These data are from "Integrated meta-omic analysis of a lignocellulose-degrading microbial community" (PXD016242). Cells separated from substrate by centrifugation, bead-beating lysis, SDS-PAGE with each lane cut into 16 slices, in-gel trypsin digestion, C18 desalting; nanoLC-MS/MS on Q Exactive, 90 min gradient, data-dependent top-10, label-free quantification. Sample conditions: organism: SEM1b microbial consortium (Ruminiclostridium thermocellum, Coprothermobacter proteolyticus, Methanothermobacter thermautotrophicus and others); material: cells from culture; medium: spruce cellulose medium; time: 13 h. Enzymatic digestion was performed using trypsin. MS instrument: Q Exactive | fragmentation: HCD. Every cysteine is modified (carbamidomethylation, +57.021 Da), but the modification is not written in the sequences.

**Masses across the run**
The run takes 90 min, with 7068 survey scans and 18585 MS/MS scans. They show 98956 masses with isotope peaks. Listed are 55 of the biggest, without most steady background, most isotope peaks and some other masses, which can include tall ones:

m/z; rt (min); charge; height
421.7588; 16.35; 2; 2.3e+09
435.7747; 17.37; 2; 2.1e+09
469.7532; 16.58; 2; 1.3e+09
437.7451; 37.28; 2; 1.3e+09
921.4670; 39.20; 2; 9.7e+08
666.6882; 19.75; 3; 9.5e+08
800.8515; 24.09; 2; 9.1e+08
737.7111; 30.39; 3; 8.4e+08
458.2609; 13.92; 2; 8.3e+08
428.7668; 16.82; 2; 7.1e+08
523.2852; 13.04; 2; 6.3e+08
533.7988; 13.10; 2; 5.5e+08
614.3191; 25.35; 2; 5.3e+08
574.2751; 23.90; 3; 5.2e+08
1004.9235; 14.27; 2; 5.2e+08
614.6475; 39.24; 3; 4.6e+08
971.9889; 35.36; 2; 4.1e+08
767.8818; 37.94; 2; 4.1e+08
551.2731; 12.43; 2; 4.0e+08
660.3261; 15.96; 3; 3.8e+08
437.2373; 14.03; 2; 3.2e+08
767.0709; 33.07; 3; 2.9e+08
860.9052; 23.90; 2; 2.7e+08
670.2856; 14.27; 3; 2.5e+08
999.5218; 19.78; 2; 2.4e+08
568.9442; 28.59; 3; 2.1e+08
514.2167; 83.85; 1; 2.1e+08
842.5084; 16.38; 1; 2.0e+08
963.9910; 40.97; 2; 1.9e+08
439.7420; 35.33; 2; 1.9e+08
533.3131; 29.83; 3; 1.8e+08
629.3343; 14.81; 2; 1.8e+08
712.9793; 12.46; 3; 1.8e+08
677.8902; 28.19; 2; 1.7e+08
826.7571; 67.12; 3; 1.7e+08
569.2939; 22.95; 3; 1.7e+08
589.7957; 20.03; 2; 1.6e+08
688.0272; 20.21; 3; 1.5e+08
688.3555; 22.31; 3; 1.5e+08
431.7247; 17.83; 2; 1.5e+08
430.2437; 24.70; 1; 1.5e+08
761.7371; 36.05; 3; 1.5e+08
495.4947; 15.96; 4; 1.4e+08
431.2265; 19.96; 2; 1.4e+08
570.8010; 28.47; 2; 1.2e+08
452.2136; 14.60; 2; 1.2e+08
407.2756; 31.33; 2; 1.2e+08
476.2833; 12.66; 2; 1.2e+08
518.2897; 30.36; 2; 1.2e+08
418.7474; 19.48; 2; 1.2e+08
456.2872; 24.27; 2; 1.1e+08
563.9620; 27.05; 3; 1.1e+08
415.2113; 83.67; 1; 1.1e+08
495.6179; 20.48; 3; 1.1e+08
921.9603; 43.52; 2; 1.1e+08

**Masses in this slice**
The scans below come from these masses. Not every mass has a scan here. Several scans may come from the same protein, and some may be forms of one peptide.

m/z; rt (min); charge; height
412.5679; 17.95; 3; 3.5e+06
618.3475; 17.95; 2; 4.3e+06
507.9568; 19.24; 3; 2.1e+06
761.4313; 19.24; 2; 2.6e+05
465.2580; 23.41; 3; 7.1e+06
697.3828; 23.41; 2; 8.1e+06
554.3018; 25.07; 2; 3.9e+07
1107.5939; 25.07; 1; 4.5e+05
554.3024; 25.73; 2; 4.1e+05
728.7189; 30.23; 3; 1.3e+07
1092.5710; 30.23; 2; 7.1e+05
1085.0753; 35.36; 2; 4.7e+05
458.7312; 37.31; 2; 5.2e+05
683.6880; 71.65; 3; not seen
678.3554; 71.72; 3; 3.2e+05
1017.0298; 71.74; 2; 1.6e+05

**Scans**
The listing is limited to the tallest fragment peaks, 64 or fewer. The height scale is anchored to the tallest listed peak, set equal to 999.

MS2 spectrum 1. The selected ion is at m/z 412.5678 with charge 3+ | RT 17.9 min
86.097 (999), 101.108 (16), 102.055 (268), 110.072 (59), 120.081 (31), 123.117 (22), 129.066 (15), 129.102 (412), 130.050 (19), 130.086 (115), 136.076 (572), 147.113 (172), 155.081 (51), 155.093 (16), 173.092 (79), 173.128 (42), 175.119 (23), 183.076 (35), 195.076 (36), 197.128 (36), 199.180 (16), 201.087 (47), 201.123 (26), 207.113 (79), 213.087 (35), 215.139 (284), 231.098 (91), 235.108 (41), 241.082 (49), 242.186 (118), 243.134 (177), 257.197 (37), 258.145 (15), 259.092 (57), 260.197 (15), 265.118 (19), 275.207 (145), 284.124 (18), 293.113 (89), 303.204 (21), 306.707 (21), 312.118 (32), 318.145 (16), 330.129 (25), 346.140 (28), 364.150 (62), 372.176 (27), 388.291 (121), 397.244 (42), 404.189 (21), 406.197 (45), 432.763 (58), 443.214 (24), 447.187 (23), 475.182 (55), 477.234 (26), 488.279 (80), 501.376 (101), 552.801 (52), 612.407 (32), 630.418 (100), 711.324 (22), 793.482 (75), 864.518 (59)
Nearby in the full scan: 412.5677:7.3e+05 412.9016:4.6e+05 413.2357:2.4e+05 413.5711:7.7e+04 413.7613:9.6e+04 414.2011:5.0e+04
Peak assignments: 147.113 = y1 +K, 275.207 = y2 +K, 388.291 = y3 +L, 501.376 = y4 +I, 630.418 = y5 +E, 793.482 = y6 +Y, 397.244 = y6^2+, 864.518 = y7 +A, 432.763 = y7^2+, 243.134 = b2 +LE, 372.176 = b3 +E, 443.214 = b4 +A, 129.102 = y1-H2O, 130.086 = y1-NH3, 257.197 = y2-H2O, 612.407 = y5-H2O, 306.707 = y5-H2O^2+, 488.279 = y8-H2O^2+, 552.801 = y9-H2O^2+, 215.139 = a2, 173.092 = int(EA-CO), 183.076 = int(EA-H2O), 201.087 = int(EA), 207.113 = int(AY-CO), 231.098 = int(EE-CO), 235.108 = int(AY), 241.082 = int(EE-H2O), 242.186 = int(LK), 259.092 = int(EE), 265.118 = int(YE-CO), 293.113 = int(YE), 312.118 = int(EEA-H2O), 330.129 = int(EEA), 346.140 = int(EAY-H2O), 364.150 = int(EAY), 406.197 = int(YEI), 477.234 = int(AYEI), 86.097 = imm L/I, 101.108 = imm K, 102.055 = imm E, 136.076 = imm Y
Match: LEEAYEILKK
Conf.: 99%
Alternatives: none found
From: NADPH-dependent FMN reductase (Cthe_0870, A3DDS5, Acetivibrio thermocellus)

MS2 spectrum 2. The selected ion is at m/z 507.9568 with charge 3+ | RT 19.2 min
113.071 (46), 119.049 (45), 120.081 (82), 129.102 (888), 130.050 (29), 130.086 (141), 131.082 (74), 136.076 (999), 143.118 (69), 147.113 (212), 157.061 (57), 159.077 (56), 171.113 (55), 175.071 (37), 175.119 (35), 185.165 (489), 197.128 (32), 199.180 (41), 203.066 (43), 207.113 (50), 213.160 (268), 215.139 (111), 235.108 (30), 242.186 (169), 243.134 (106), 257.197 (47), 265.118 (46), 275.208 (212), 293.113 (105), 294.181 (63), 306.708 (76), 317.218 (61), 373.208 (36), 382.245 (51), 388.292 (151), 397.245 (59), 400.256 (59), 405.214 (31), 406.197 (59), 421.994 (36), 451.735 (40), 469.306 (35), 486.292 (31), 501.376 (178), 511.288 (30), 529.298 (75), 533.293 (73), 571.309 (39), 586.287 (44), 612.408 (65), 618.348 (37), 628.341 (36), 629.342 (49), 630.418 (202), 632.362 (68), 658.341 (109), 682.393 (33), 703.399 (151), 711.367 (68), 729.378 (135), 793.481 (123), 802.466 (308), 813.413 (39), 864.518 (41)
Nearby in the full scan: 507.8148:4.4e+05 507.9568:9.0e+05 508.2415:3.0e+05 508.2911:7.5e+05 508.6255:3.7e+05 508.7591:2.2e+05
Relative to scan 1, the neutral mass is about 286.17 Da heavier. Shared peaks include scan 1's y1, y2, y3, y4, y5, y6, y6^2+ and y7. Shifted by that mass: scan 1's b2 to 529.298 (b5 here), b3 to 658.341 (b6 here), b4 to 729.378 (b7 here).
Peak assignments: 147.113 = y1 +K, 275.208 = y2 +K, 388.292 = y3 +L, 501.376 = y4 +I, 630.418 = y5 +E, 793.481 = y6 +Y, 397.245 = y6^2+, 864.518 = y7 +A, 618.348 = y10^2+ +LEE, 682.393 = y11^2+ +K, 159.077 = b2 +GT, 400.256 = b4 +KL, 529.298 = b5 +E, 658.341 = b6 +E, 729.378 = b7 +A, 129.102 = y1-H2O, 130.086 = y1-NH3, 257.197 = y2-H2O, 612.408 = y5-H2O, 306.708 = y5-H2O^2+, 382.245 = b4-H2O, 511.288 = b5-H2O, 711.367 = b7-H2O, 131.082 = a2, 207.113 = int(AY-CO), 215.139 = int(LE-CO), 235.108 = int(AY), 242.186 = int(KL), 243.134 = int(LE), 265.118 = int(YE-CO), 293.113 = int(YE), 406.197 = int(YEI), 136.076 = imm Y
Match: GTKLEEAYEILKK
Conf.: 99%
Alternatives: none found
From: NADPH-dependent FMN reductase (Cthe_0870, A3DDS5, Acetivibrio thermocellus)

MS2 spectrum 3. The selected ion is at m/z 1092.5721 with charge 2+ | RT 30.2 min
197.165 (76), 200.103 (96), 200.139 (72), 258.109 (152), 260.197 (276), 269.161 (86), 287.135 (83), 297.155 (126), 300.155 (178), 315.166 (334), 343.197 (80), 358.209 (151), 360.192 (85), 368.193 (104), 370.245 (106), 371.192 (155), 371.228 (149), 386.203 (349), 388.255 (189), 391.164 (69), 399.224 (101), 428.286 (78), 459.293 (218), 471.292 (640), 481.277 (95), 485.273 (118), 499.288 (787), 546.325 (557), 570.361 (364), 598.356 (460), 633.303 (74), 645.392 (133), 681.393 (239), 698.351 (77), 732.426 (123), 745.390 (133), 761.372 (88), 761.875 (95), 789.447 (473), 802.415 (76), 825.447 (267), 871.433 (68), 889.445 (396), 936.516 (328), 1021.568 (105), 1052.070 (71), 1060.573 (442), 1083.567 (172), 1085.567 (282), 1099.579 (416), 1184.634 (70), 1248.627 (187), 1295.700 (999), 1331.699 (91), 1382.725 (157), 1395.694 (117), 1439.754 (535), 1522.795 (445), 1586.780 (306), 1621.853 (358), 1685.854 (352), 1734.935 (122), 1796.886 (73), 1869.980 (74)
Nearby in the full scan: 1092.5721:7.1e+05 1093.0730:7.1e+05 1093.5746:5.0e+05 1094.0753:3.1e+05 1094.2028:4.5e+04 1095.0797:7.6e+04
Peak assignments: 260.197 = y2 +LK, 388.255 = y3 +Q, 459.293 = y4 +A, 546.325 = y5 +S, 645.392 = y6 +V, 732.426 = y7 +S, 789.447 = y8 +G, 936.516 = y9 +F, 1099.579 = y10 +Y, 1295.700 = y12 +PV, 1382.725 = y13 +S, 1439.754 = y14 +G, 1586.780 = y15 +M(+15.99), 1685.854 = y16 +V, 1869.980 = y18 +AI, 200.139 = b2 +KA, 315.166 = b3 +D, 386.203 = b4 +A, 499.288 = b5 +I, 598.356 = b6 +V, 745.390 = b7 +M(+15.99), 802.415 = b8 +G, 889.445 = b9 +S, 1085.567 = b11 +PV, 1248.627 = b12 +Y, 1395.694 = b13 +F, 698.351 = b13^2+, 1796.886 = b18, 370.245 = y3-H2O, 371.228 = y3-NH3, 1522.795 = y15-CH4SO, 1621.853 = y16-CH4SO, 1734.935 = y17-CH4SO, 297.155 = b3-H2O, 368.193 = b4-H2O, 481.277 = b5-H2O, 681.393 = b7-CH4SO, 825.447 = b9-CH4SO, 871.433 = b9-H2O, 1021.568 = b11-CH4SO, 1184.634 = b12-CH4SO, 1331.699 = b13-CH4SO, 761.372 = b15-H2O^2+, 358.209 = a4, 471.292 = a5, 570.361 = a6, 1060.573 = p-CH4SO^2+, 1083.567 = p-H2O^2+, 200.103 = int(AQ), 258.109 = int(ADA), 287.135 = int(SAQ), 300.155 = int(DAI), 360.192 = int(IVM(+15.99)), 371.192 = int(ADAI), 391.164 = int(VM(+15.99)GS), 399.224 = int(DAIV), 761.875 = b15-H2O^2+ isotope
Match: KADAIVM(+15.99)GSPVYFGSVSAQLK
Conf.: 99%
Alternatives: none found
From: NADPH-dependent FMN reductase (Cthe_0870, A3DDS5, Acetivibrio thermocellus)

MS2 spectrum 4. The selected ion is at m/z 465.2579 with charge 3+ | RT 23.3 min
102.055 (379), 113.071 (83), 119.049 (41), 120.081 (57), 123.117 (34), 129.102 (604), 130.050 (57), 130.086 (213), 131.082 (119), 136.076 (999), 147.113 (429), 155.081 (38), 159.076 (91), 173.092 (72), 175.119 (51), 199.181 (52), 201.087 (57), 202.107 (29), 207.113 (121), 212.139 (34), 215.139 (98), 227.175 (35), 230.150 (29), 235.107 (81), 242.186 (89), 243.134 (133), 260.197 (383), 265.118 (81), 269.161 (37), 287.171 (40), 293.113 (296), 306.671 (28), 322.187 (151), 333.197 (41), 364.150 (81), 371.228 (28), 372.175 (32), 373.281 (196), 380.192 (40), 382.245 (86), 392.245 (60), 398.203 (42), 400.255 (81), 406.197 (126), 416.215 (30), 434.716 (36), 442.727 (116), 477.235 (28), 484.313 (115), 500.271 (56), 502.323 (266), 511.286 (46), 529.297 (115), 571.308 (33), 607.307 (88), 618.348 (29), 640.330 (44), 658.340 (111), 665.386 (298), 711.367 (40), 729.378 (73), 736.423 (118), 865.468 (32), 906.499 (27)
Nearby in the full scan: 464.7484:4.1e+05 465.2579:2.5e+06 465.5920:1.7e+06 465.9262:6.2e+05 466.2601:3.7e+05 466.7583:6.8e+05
Compared with scan 2, this peptide measures about 128.10 Da lighter. The peaks in common include that scan's b2, b4, b5, b6, b7 and y1. Shifted by that mass, divided by the ion's charge: that scan's y3 to 260.197 (y2 here), y4 to 373.281 (y3 here), y5 to 502.323 (y4 here), y6 to 665.386 (y5 here), y6^2+ to 333.197 (y5^2+ here).
Peak assignments: 147.113 = y1 +K, 260.197 = y2 +L, 373.281 = y3 +I, 502.323 = y4 +E, 665.386 = y5 +Y, 333.197 = y5^2+, 736.423 = y6 +A, 865.468 = y7 +E, 618.348 = y10^2+ +KLE, 159.076 = b2 +GT, 287.171 = b3 +K, 400.255 = b4 +L, 529.297 = b5 +E, 658.340 = b6 +E, 729.378 = b7 +A, 129.102 = y1-H2O, 130.086 = y1-NH3, 242.186 = y2-H2O, 484.313 = y4-H2O, 269.161 = b3-H2O, 382.245 = b4-H2O, 511.286 = b5-H2O, 640.330 = b6-H2O, 711.367 = b7-H2O, 131.082 = a2, 173.092 = int(EA-CO), 199.181 = int(IL-CO), 201.087 = int(EA), 207.113 = int(AY-CO), 212.139 = int(TK-H2O), 215.139 = int(LE-CO), 227.175 = int(IL), 230.150 = int(TK), 235.107 = int(AY), 243.134 = int(LE), 265.118 = int(YE-CO), 293.113 = int(YE), 364.150 = int(EAY), 371.228 = int(KLE), 372.175 = int(LEE), 406.197 = int(YEI), 477.235 = int(AYEI), 500.271 = int(KLEE), 102.055 = imm E, 136.076 = imm Y
Match: GTKLEEAYEILK
Conf.: 99%
Alternatives: none found
From: NADPH-dependent FMN reductase (Cthe_0870, A3DDS5, Acetivibrio thermocellus)

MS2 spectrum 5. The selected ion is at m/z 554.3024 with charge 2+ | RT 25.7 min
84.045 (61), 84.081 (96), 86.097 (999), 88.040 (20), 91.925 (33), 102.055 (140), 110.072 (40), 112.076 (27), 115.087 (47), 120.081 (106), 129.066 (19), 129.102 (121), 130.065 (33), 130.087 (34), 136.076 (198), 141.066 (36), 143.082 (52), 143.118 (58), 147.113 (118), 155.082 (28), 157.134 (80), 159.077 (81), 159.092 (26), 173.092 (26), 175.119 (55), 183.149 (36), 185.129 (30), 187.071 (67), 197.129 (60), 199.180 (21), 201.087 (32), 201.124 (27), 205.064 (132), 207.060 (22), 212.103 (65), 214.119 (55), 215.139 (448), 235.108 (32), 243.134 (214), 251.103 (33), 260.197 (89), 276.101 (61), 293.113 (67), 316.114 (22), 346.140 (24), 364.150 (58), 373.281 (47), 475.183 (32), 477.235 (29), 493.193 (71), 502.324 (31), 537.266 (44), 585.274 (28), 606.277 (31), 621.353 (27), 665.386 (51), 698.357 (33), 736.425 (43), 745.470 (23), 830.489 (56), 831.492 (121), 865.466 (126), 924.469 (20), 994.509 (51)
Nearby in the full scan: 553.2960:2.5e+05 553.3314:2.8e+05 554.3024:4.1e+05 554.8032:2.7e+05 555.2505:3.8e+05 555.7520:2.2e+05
Compared with scan 1, this peptide measures about 128.09 Da lighter. Shared peaks include that scan's b2 and y1. Moved by the same mass: that scan's y3 to 260.197 (y2 here), y4 to 373.281 (y3 here), y5 to 502.324 (y4 here), y6 to 665.386 (y5 here), y7 to 736.425 (y6 here).
Peak assignments: 147.113 = y1 +K, 260.197 = y2 +L, 373.281 = y3 +I, 502.324 = y4 +E, 665.386 = y5 +Y, 736.425 = y6 +A, 865.466 = y7 +E, 994.509 = y8 +E, 243.134 = b2 +LE, 606.277 = b5 +EAY, 129.102 = y1-H2O, 130.087 = y1-NH3, 215.139 = a2, 173.092 = int(EA-CO), 201.087 = int(EA), 235.108 = int(AY), 293.113 = int(YE), 346.140 = int(EAY-H2O), 364.150 = int(EAY), 477.235 = int(AYEI), 493.193 = int(EEAY), 84.045 = imm E-H2O, 84.081 = imm K-NH3, 86.097 = imm L/I, 102.055 = imm E, 136.076 = imm Y
Match: LEEAYEILK
Conf.: 99%
Alternatives: none found
From: NADPH-dependent FMN reductase (Cthe_0870, A3DDS5, Acetivibrio thermocellus)

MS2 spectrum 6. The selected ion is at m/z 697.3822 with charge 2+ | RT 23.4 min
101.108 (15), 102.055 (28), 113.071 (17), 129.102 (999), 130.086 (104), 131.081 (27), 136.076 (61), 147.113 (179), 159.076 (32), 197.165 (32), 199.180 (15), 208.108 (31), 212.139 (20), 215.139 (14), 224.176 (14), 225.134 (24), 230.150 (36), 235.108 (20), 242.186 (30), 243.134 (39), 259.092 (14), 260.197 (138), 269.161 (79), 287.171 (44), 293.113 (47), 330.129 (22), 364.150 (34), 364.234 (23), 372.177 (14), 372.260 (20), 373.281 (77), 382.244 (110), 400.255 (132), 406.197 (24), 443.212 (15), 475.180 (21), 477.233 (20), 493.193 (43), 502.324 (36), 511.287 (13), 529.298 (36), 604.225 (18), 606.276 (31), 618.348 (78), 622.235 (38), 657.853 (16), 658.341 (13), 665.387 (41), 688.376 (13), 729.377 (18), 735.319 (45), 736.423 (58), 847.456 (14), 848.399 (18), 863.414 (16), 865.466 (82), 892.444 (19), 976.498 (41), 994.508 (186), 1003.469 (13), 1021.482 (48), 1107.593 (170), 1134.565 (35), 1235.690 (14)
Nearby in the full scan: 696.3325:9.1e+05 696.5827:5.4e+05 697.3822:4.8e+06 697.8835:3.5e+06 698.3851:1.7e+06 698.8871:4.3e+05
The same neutral mass as scan 4, in a different charge state and at about the same time. Recurring here: scan 4's y1, y2, y3, y4, y5, y6, y7 and y10^2+.
Peak assignments: 147.113 = y1 +K, 260.197 = y2 +L, 373.281 = y3 +I, 502.324 = y4 +E, 665.387 = y5 +Y, 736.423 = y6 +A, 865.466 = y7 +E, 994.508 = y8 +E, 1107.593 = y9 +L, 1235.690 = y10 +K, 618.348 = y10^2+, 159.076 = b2 +GT, 287.171 = b3 +K, 400.255 = b4 +L, 529.298 = b5 +E, 658.341 = b6 +E, 729.377 = b7 +A, 892.444 = b8 +Y, 1021.482 = b9 +E, 1134.565 = b10 +I, 129.102 = y1-H2O, 130.086 = y1-NH3, 242.186 = y2-H2O, 847.456 = y7-H2O, 976.498 = y8-H2O, 269.161 = b3-H2O, 382.244 = b4-H2O, 511.287 = b5-H2O, 1003.469 = b9-H2O, 131.081 = a2, 372.260 = a4, 688.376 = p-H2O^2+, 212.139 = int(TK-H2O), 215.139 = int(LE-CO), 230.150 = int(TK), 235.108 = int(AY), 243.134 = int(LE), 259.092 = int(EE), 293.113 = int(YE), 330.129 = int(EEA), 364.150 = int(EAY), 372.177 = int(LEE), 406.197 = int(YEI), 443.212 = int(LEEA), 477.233 = int(AYEI), 493.193 = int(EEAY), 101.108 = imm K, 102.055 = imm E, 136.076 = imm Y
Match: GTKLEEAYEILK
Conf.: 99%
Alternatives: none found
From: NADPH-dependent FMN reductase (Cthe_0870, A3DDS5, Acetivibrio thermocellus)

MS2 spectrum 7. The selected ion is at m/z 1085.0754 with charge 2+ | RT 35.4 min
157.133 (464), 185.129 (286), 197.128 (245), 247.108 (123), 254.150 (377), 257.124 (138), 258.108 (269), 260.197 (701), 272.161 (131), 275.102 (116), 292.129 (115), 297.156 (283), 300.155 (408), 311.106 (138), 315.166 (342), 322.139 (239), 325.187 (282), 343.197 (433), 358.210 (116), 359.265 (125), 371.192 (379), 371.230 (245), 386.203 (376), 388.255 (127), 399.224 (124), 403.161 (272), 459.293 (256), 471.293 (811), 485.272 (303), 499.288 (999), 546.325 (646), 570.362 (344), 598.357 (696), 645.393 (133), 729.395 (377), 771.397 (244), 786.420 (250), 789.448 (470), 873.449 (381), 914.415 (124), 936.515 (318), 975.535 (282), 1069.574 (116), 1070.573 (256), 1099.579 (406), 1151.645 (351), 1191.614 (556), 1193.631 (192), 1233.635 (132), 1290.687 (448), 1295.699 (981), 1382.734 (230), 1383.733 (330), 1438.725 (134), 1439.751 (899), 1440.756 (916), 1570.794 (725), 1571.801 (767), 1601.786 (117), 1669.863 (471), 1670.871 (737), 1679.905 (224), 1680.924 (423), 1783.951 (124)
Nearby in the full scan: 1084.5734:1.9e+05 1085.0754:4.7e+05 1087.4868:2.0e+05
Peak assignments: 260.197 = y2 +LK, 388.255 = y3 +Q, 459.293 = y4 +A, 546.325 = y5 +S, 645.393 = y6 +V, 789.448 = y8 +GS, 936.515 = y9 +F, 1099.579 = y10 +Y, 1295.699 = y12 +PV, 1382.734 = y13 +S, 1439.751 = y14 +G, 1570.794 = y15 +M, 1669.863 = y16 +V, 315.166 = b3 +KAD, 386.203 = b4 +A, 499.288 = b5 +I, 598.357 = b6 +V, 729.395 = b7 +M, 786.420 = b8 +G, 873.449 = b9 +S, 1069.574 = b11 +PV, 371.230 = y3-NH3, 297.156 = b3-H2O, 358.210 = a4, 471.293 = a5, 570.362 = a6, 157.133 = int(AI-CO), 185.129 = int(AI), 197.128 = int(PV), 258.108 = int(ADA), 292.129 = int(FGS), 300.155 = int(DAI), 371.192 = int(ADAI), 399.224 = int(DAIV), 1070.573 = b11 isotope, 1383.733 = y13 isotope, 1440.756 = y14 isotope, 1571.801 = y15 isotope, 1670.871 = y16 isotope
Match: KADAIVMGSPVYFGSVSAQLK picked at isotope +1
Conf.: 99%
Alternatives: none found
From: NADPH-dependent FMN reductase (Cthe_0870, A3DDS5, Acetivibrio thermocellus)

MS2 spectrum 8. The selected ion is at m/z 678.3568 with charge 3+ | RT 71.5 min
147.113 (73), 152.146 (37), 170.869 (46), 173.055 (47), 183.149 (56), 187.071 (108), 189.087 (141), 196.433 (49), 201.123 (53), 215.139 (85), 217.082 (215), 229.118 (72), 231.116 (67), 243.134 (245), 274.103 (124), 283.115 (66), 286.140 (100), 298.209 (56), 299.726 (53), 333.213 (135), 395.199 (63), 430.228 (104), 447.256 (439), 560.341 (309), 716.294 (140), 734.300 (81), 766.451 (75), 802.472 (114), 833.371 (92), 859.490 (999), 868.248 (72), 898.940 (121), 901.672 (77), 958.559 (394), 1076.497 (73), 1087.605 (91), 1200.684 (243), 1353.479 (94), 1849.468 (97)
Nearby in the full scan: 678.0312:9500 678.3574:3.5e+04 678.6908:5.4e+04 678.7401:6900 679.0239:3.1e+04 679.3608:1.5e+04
Peak assignments: 147.113 = y1 +K, 333.213 = y3 +SV, 447.256 = y4 +N, 560.341 = y5 +L, 802.472 = y7 +EL, 859.490 = y8 +G, 958.559 = y9 +V, 1087.605 = y10 +E, 1200.684 = y11 +L, 217.082 = b2 +SQ(+0.98), 274.103 = b3 +G, 734.300 = b7, 833.371 = b8 +V, 430.228 = y4-NH3, 716.294 = b7-H2O, 189.087 = a2, 187.071 = int(Q(+0.98)G), 201.123 = int(VE-CO), 215.139 = int(LE-CO), 229.118 = int(VE), 231.116 = int(MV), 243.134 = int(LE), 286.140 = int(Q(+0.98)GV)
Match: SQ(+0.98)GVETMVLEVGELLNSVK
Conf.: 98%
Alternatives: none found
From: NADPH-dependent FMN reductase (Cthe_0870, A3DDS5, Acetivibrio thermocellus)

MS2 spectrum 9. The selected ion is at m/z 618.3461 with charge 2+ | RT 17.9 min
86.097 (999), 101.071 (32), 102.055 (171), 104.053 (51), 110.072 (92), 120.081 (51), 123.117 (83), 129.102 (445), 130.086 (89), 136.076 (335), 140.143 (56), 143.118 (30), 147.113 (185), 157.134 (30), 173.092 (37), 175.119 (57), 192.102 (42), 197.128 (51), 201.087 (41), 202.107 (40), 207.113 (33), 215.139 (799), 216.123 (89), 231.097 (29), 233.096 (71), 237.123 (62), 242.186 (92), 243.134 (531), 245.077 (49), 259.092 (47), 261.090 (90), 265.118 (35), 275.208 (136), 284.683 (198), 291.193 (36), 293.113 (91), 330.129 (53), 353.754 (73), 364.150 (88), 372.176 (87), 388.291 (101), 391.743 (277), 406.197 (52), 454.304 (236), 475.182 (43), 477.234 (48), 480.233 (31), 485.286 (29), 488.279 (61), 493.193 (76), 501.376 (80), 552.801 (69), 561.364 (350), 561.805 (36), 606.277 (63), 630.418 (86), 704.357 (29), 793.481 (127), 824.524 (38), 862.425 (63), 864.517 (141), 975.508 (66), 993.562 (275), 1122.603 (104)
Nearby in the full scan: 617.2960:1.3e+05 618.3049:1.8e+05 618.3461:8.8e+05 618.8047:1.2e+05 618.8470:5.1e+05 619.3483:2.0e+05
The same neutral mass as scan 1, at another charge and at about the same time. The peaks in common include that scan's b3, y1, y2, y3, y4, y5, y6 and y7.
Peak assignments: 147.113 = y1 +K, 275.208 = y2 +K, 388.291 = y3 +L, 501.376 = y4 +I, 630.418 = y5 +E, 793.481 = y6 +Y, 864.517 = y7 +A, 993.562 = y8 +E, 1122.603 = y9 +E, 561.805 = y9^2+, 243.134 = b2 +LE, 372.176 = b3 +E, 606.277 = b5 +AY, 129.102 = y1-H2O, 130.086 = y1-NH3, 488.279 = y8-H2O^2+, 552.801 = y9-H2O^2+, 215.139 = a2, 173.092 = int(EA-CO), 201.087 = int(EA), 231.097 = int(EE-CO), 242.186 = int(LK), 259.092 = int(EE), 265.118 = int(YE-CO), 293.113 = int(YE), 330.129 = int(EEA), 364.150 = int(EAY), 406.197 = int(YEI), 477.234 = int(AYEI), 493.193 = int(EEAY), 86.097 = imm L/I, 102.055 = imm E, 136.076 = imm Y
Match: LEEAYEILKK
Conf.: 99%
Alternatives: none found
From: NADPH-dependent FMN reductase (Cthe_0870, A3DDS5, Acetivibrio thermocellus)

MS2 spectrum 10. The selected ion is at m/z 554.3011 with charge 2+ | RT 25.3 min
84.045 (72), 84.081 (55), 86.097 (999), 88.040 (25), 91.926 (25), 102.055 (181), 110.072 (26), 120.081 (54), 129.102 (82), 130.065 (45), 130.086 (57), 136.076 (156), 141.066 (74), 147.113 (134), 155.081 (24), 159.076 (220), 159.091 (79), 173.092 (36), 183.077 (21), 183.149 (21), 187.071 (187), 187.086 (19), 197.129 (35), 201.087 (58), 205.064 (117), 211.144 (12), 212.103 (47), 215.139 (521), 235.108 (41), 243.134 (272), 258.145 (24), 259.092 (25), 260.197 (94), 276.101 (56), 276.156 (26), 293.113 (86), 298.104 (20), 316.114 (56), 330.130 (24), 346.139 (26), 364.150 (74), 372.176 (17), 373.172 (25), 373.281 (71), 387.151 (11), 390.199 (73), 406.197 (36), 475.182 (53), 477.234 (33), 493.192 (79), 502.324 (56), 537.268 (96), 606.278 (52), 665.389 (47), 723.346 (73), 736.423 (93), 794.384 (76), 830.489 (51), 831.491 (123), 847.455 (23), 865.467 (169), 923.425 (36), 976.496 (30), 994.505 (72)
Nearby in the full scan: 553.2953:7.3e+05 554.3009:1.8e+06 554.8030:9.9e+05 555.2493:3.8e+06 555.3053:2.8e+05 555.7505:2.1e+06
Same precursor as scan 5 and at about the same time. Shared peaks include that scan's y1, y2, y3, y4, y5, y6, y7 and y8.
Peak assignments: 147.113 = y1 +K, 260.197 = y2 +L, 373.281 = y3 +I, 502.324 = y4 +E, 665.389 = y5 +Y, 736.423 = y6 +A, 865.467 = y7 +E, 994.505 = y8 +E, 243.134 = b2 +LE, 372.176 = b3 +E, 606.278 = b5 +AY, 129.102 = y1-H2O, 130.086 = y1-NH3, 847.455 = y7-H2O, 976.496 = y8-H2O, 215.139 = a2, 173.092 = int(EA-CO), 183.077 = int(EA-H2O), 201.087 = int(EA), 235.108 = int(AY), 259.092 = int(EE), 293.113 = int(YE), 330.130 = int(EEA), 346.139 = int(EAY-H2O), 364.150 = int(EAY), 406.197 = int(YEI), 477.234 = int(AYEI), 493.192 = int(EEAY), 84.045 = imm E-H2O, 84.081 = imm K-NH3, 86.097 = imm L/I, 102.055 = imm E, 136.076 = imm Y
Match: LEEAYEILK
Conf.: 99%
Alternatives: none found
From: NADPH-dependent FMN reductase (Cthe_0870, A3DDS5, Acetivibrio thermocellus)

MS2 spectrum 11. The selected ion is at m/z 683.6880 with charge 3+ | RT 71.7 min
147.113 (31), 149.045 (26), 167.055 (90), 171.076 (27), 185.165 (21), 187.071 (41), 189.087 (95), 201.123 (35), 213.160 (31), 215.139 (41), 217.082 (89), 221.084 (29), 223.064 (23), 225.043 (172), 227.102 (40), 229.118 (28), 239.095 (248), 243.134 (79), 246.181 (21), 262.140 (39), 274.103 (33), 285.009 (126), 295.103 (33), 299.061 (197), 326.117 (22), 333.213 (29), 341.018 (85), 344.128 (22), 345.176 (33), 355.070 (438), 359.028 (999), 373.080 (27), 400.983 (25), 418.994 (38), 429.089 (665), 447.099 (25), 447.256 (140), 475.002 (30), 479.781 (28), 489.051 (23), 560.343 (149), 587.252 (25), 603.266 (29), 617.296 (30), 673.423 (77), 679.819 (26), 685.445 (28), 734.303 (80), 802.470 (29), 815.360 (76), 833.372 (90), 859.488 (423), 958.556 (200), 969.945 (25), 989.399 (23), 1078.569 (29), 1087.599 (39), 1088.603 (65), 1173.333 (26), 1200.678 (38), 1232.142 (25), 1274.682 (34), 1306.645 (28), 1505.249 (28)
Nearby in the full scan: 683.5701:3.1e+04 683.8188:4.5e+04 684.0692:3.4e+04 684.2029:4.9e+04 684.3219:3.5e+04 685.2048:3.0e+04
Against scan 8, this peptide measures about 15.99 Da heavier. Recurring here: that scan's y3, y4, y5, y7, y8, y9, y10 and y11.
Peak assignments: 147.113 = y1 +K, 246.181 = y2 +V, 333.213 = y3 +S, 447.256 = y4 +N, 560.343 = y5 +L, 673.423 = y6 +L, 802.470 = y7 +E, 859.488 = y8 +G, 958.556 = y9 +V, 479.781 = y9^2+, 1087.599 = y10 +E, 1200.678 = y11 +L, 217.082 = b2 +SQ(+0.98), 274.103 = b3 +G, 603.266 = b6 +VET, 189.087 = a2
Match: SQ(+0.98)GVETM(+15.99)VLEVGELLNSVK
Conf.: 98%
Alternatives: none found
From: NADPH-dependent FMN reductase (Cthe_0870, A3DDS5, Acetivibrio thermocellus)

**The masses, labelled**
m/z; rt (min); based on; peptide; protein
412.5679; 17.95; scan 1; LEEAYEILKK; NADPH-dependent FMN reductase (A3DDS5)
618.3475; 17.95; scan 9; LEEAYEILKK; NADPH-dependent FMN reductase (A3DDS5)
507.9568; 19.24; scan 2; GTKLEEAYEILKK; NADPH-dependent FMN reductase (A3DDS5)
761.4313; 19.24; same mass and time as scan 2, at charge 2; GTKLEEAYEILKK; NADPH-dependent FMN reductase (A3DDS5)
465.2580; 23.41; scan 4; GTKLEEAYEILK; NADPH-dependent FMN reductase (A3DDS5)
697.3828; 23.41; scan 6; GTKLEEAYEILK; NADPH-dependent FMN reductase (A3DDS5)
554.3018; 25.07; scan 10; LEEAYEILK; NADPH-dependent FMN reductase (A3DDS5)
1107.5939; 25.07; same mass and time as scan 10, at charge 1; LEEAYEILK; NADPH-dependent FMN reductase (A3DDS5)
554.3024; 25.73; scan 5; LEEAYEILK; NADPH-dependent FMN reductase (A3DDS5)
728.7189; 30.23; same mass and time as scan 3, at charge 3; KADAIVM(+15.99)GSPVYFGSVSAQLK; NADPH-dependent FMN reductase (A3DDS5)
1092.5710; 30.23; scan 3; KADAIVM(+15.99)GSPVYFGSVSAQLK; NADPH-dependent FMN reductase (A3DDS5)
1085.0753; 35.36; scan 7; KADAIVMGSPVYFGSVSAQLK picked at isotope +1; NADPH-dependent FMN reductase (A3DDS5)
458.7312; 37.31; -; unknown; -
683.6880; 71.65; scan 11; SQ(+0.98)GVETM(+15.99)VLEVGELLNSVK; NADPH-dependent FMN reductase (A3DDS5)
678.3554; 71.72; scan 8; SQ(+0.98)GVETMVLEVGELLNSVK; NADPH-dependent FMN reductase (A3DDS5)
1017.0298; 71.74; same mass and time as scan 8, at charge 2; SQ(+0.98)GVETMVLEVGELLNSVK; NADPH-dependent FMN reductase (A3DDS5)

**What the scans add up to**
- Scans 1, 2, 3, 4, 5, 6, 7, 8, 9, 10 and 11: 6 peptides of NADPH-dependent FMN reductase (Cthe_0870, A3DDS5, Acetivibrio thermocellus). These scans cover residues 29-47 and 65-97 of its 195 residues.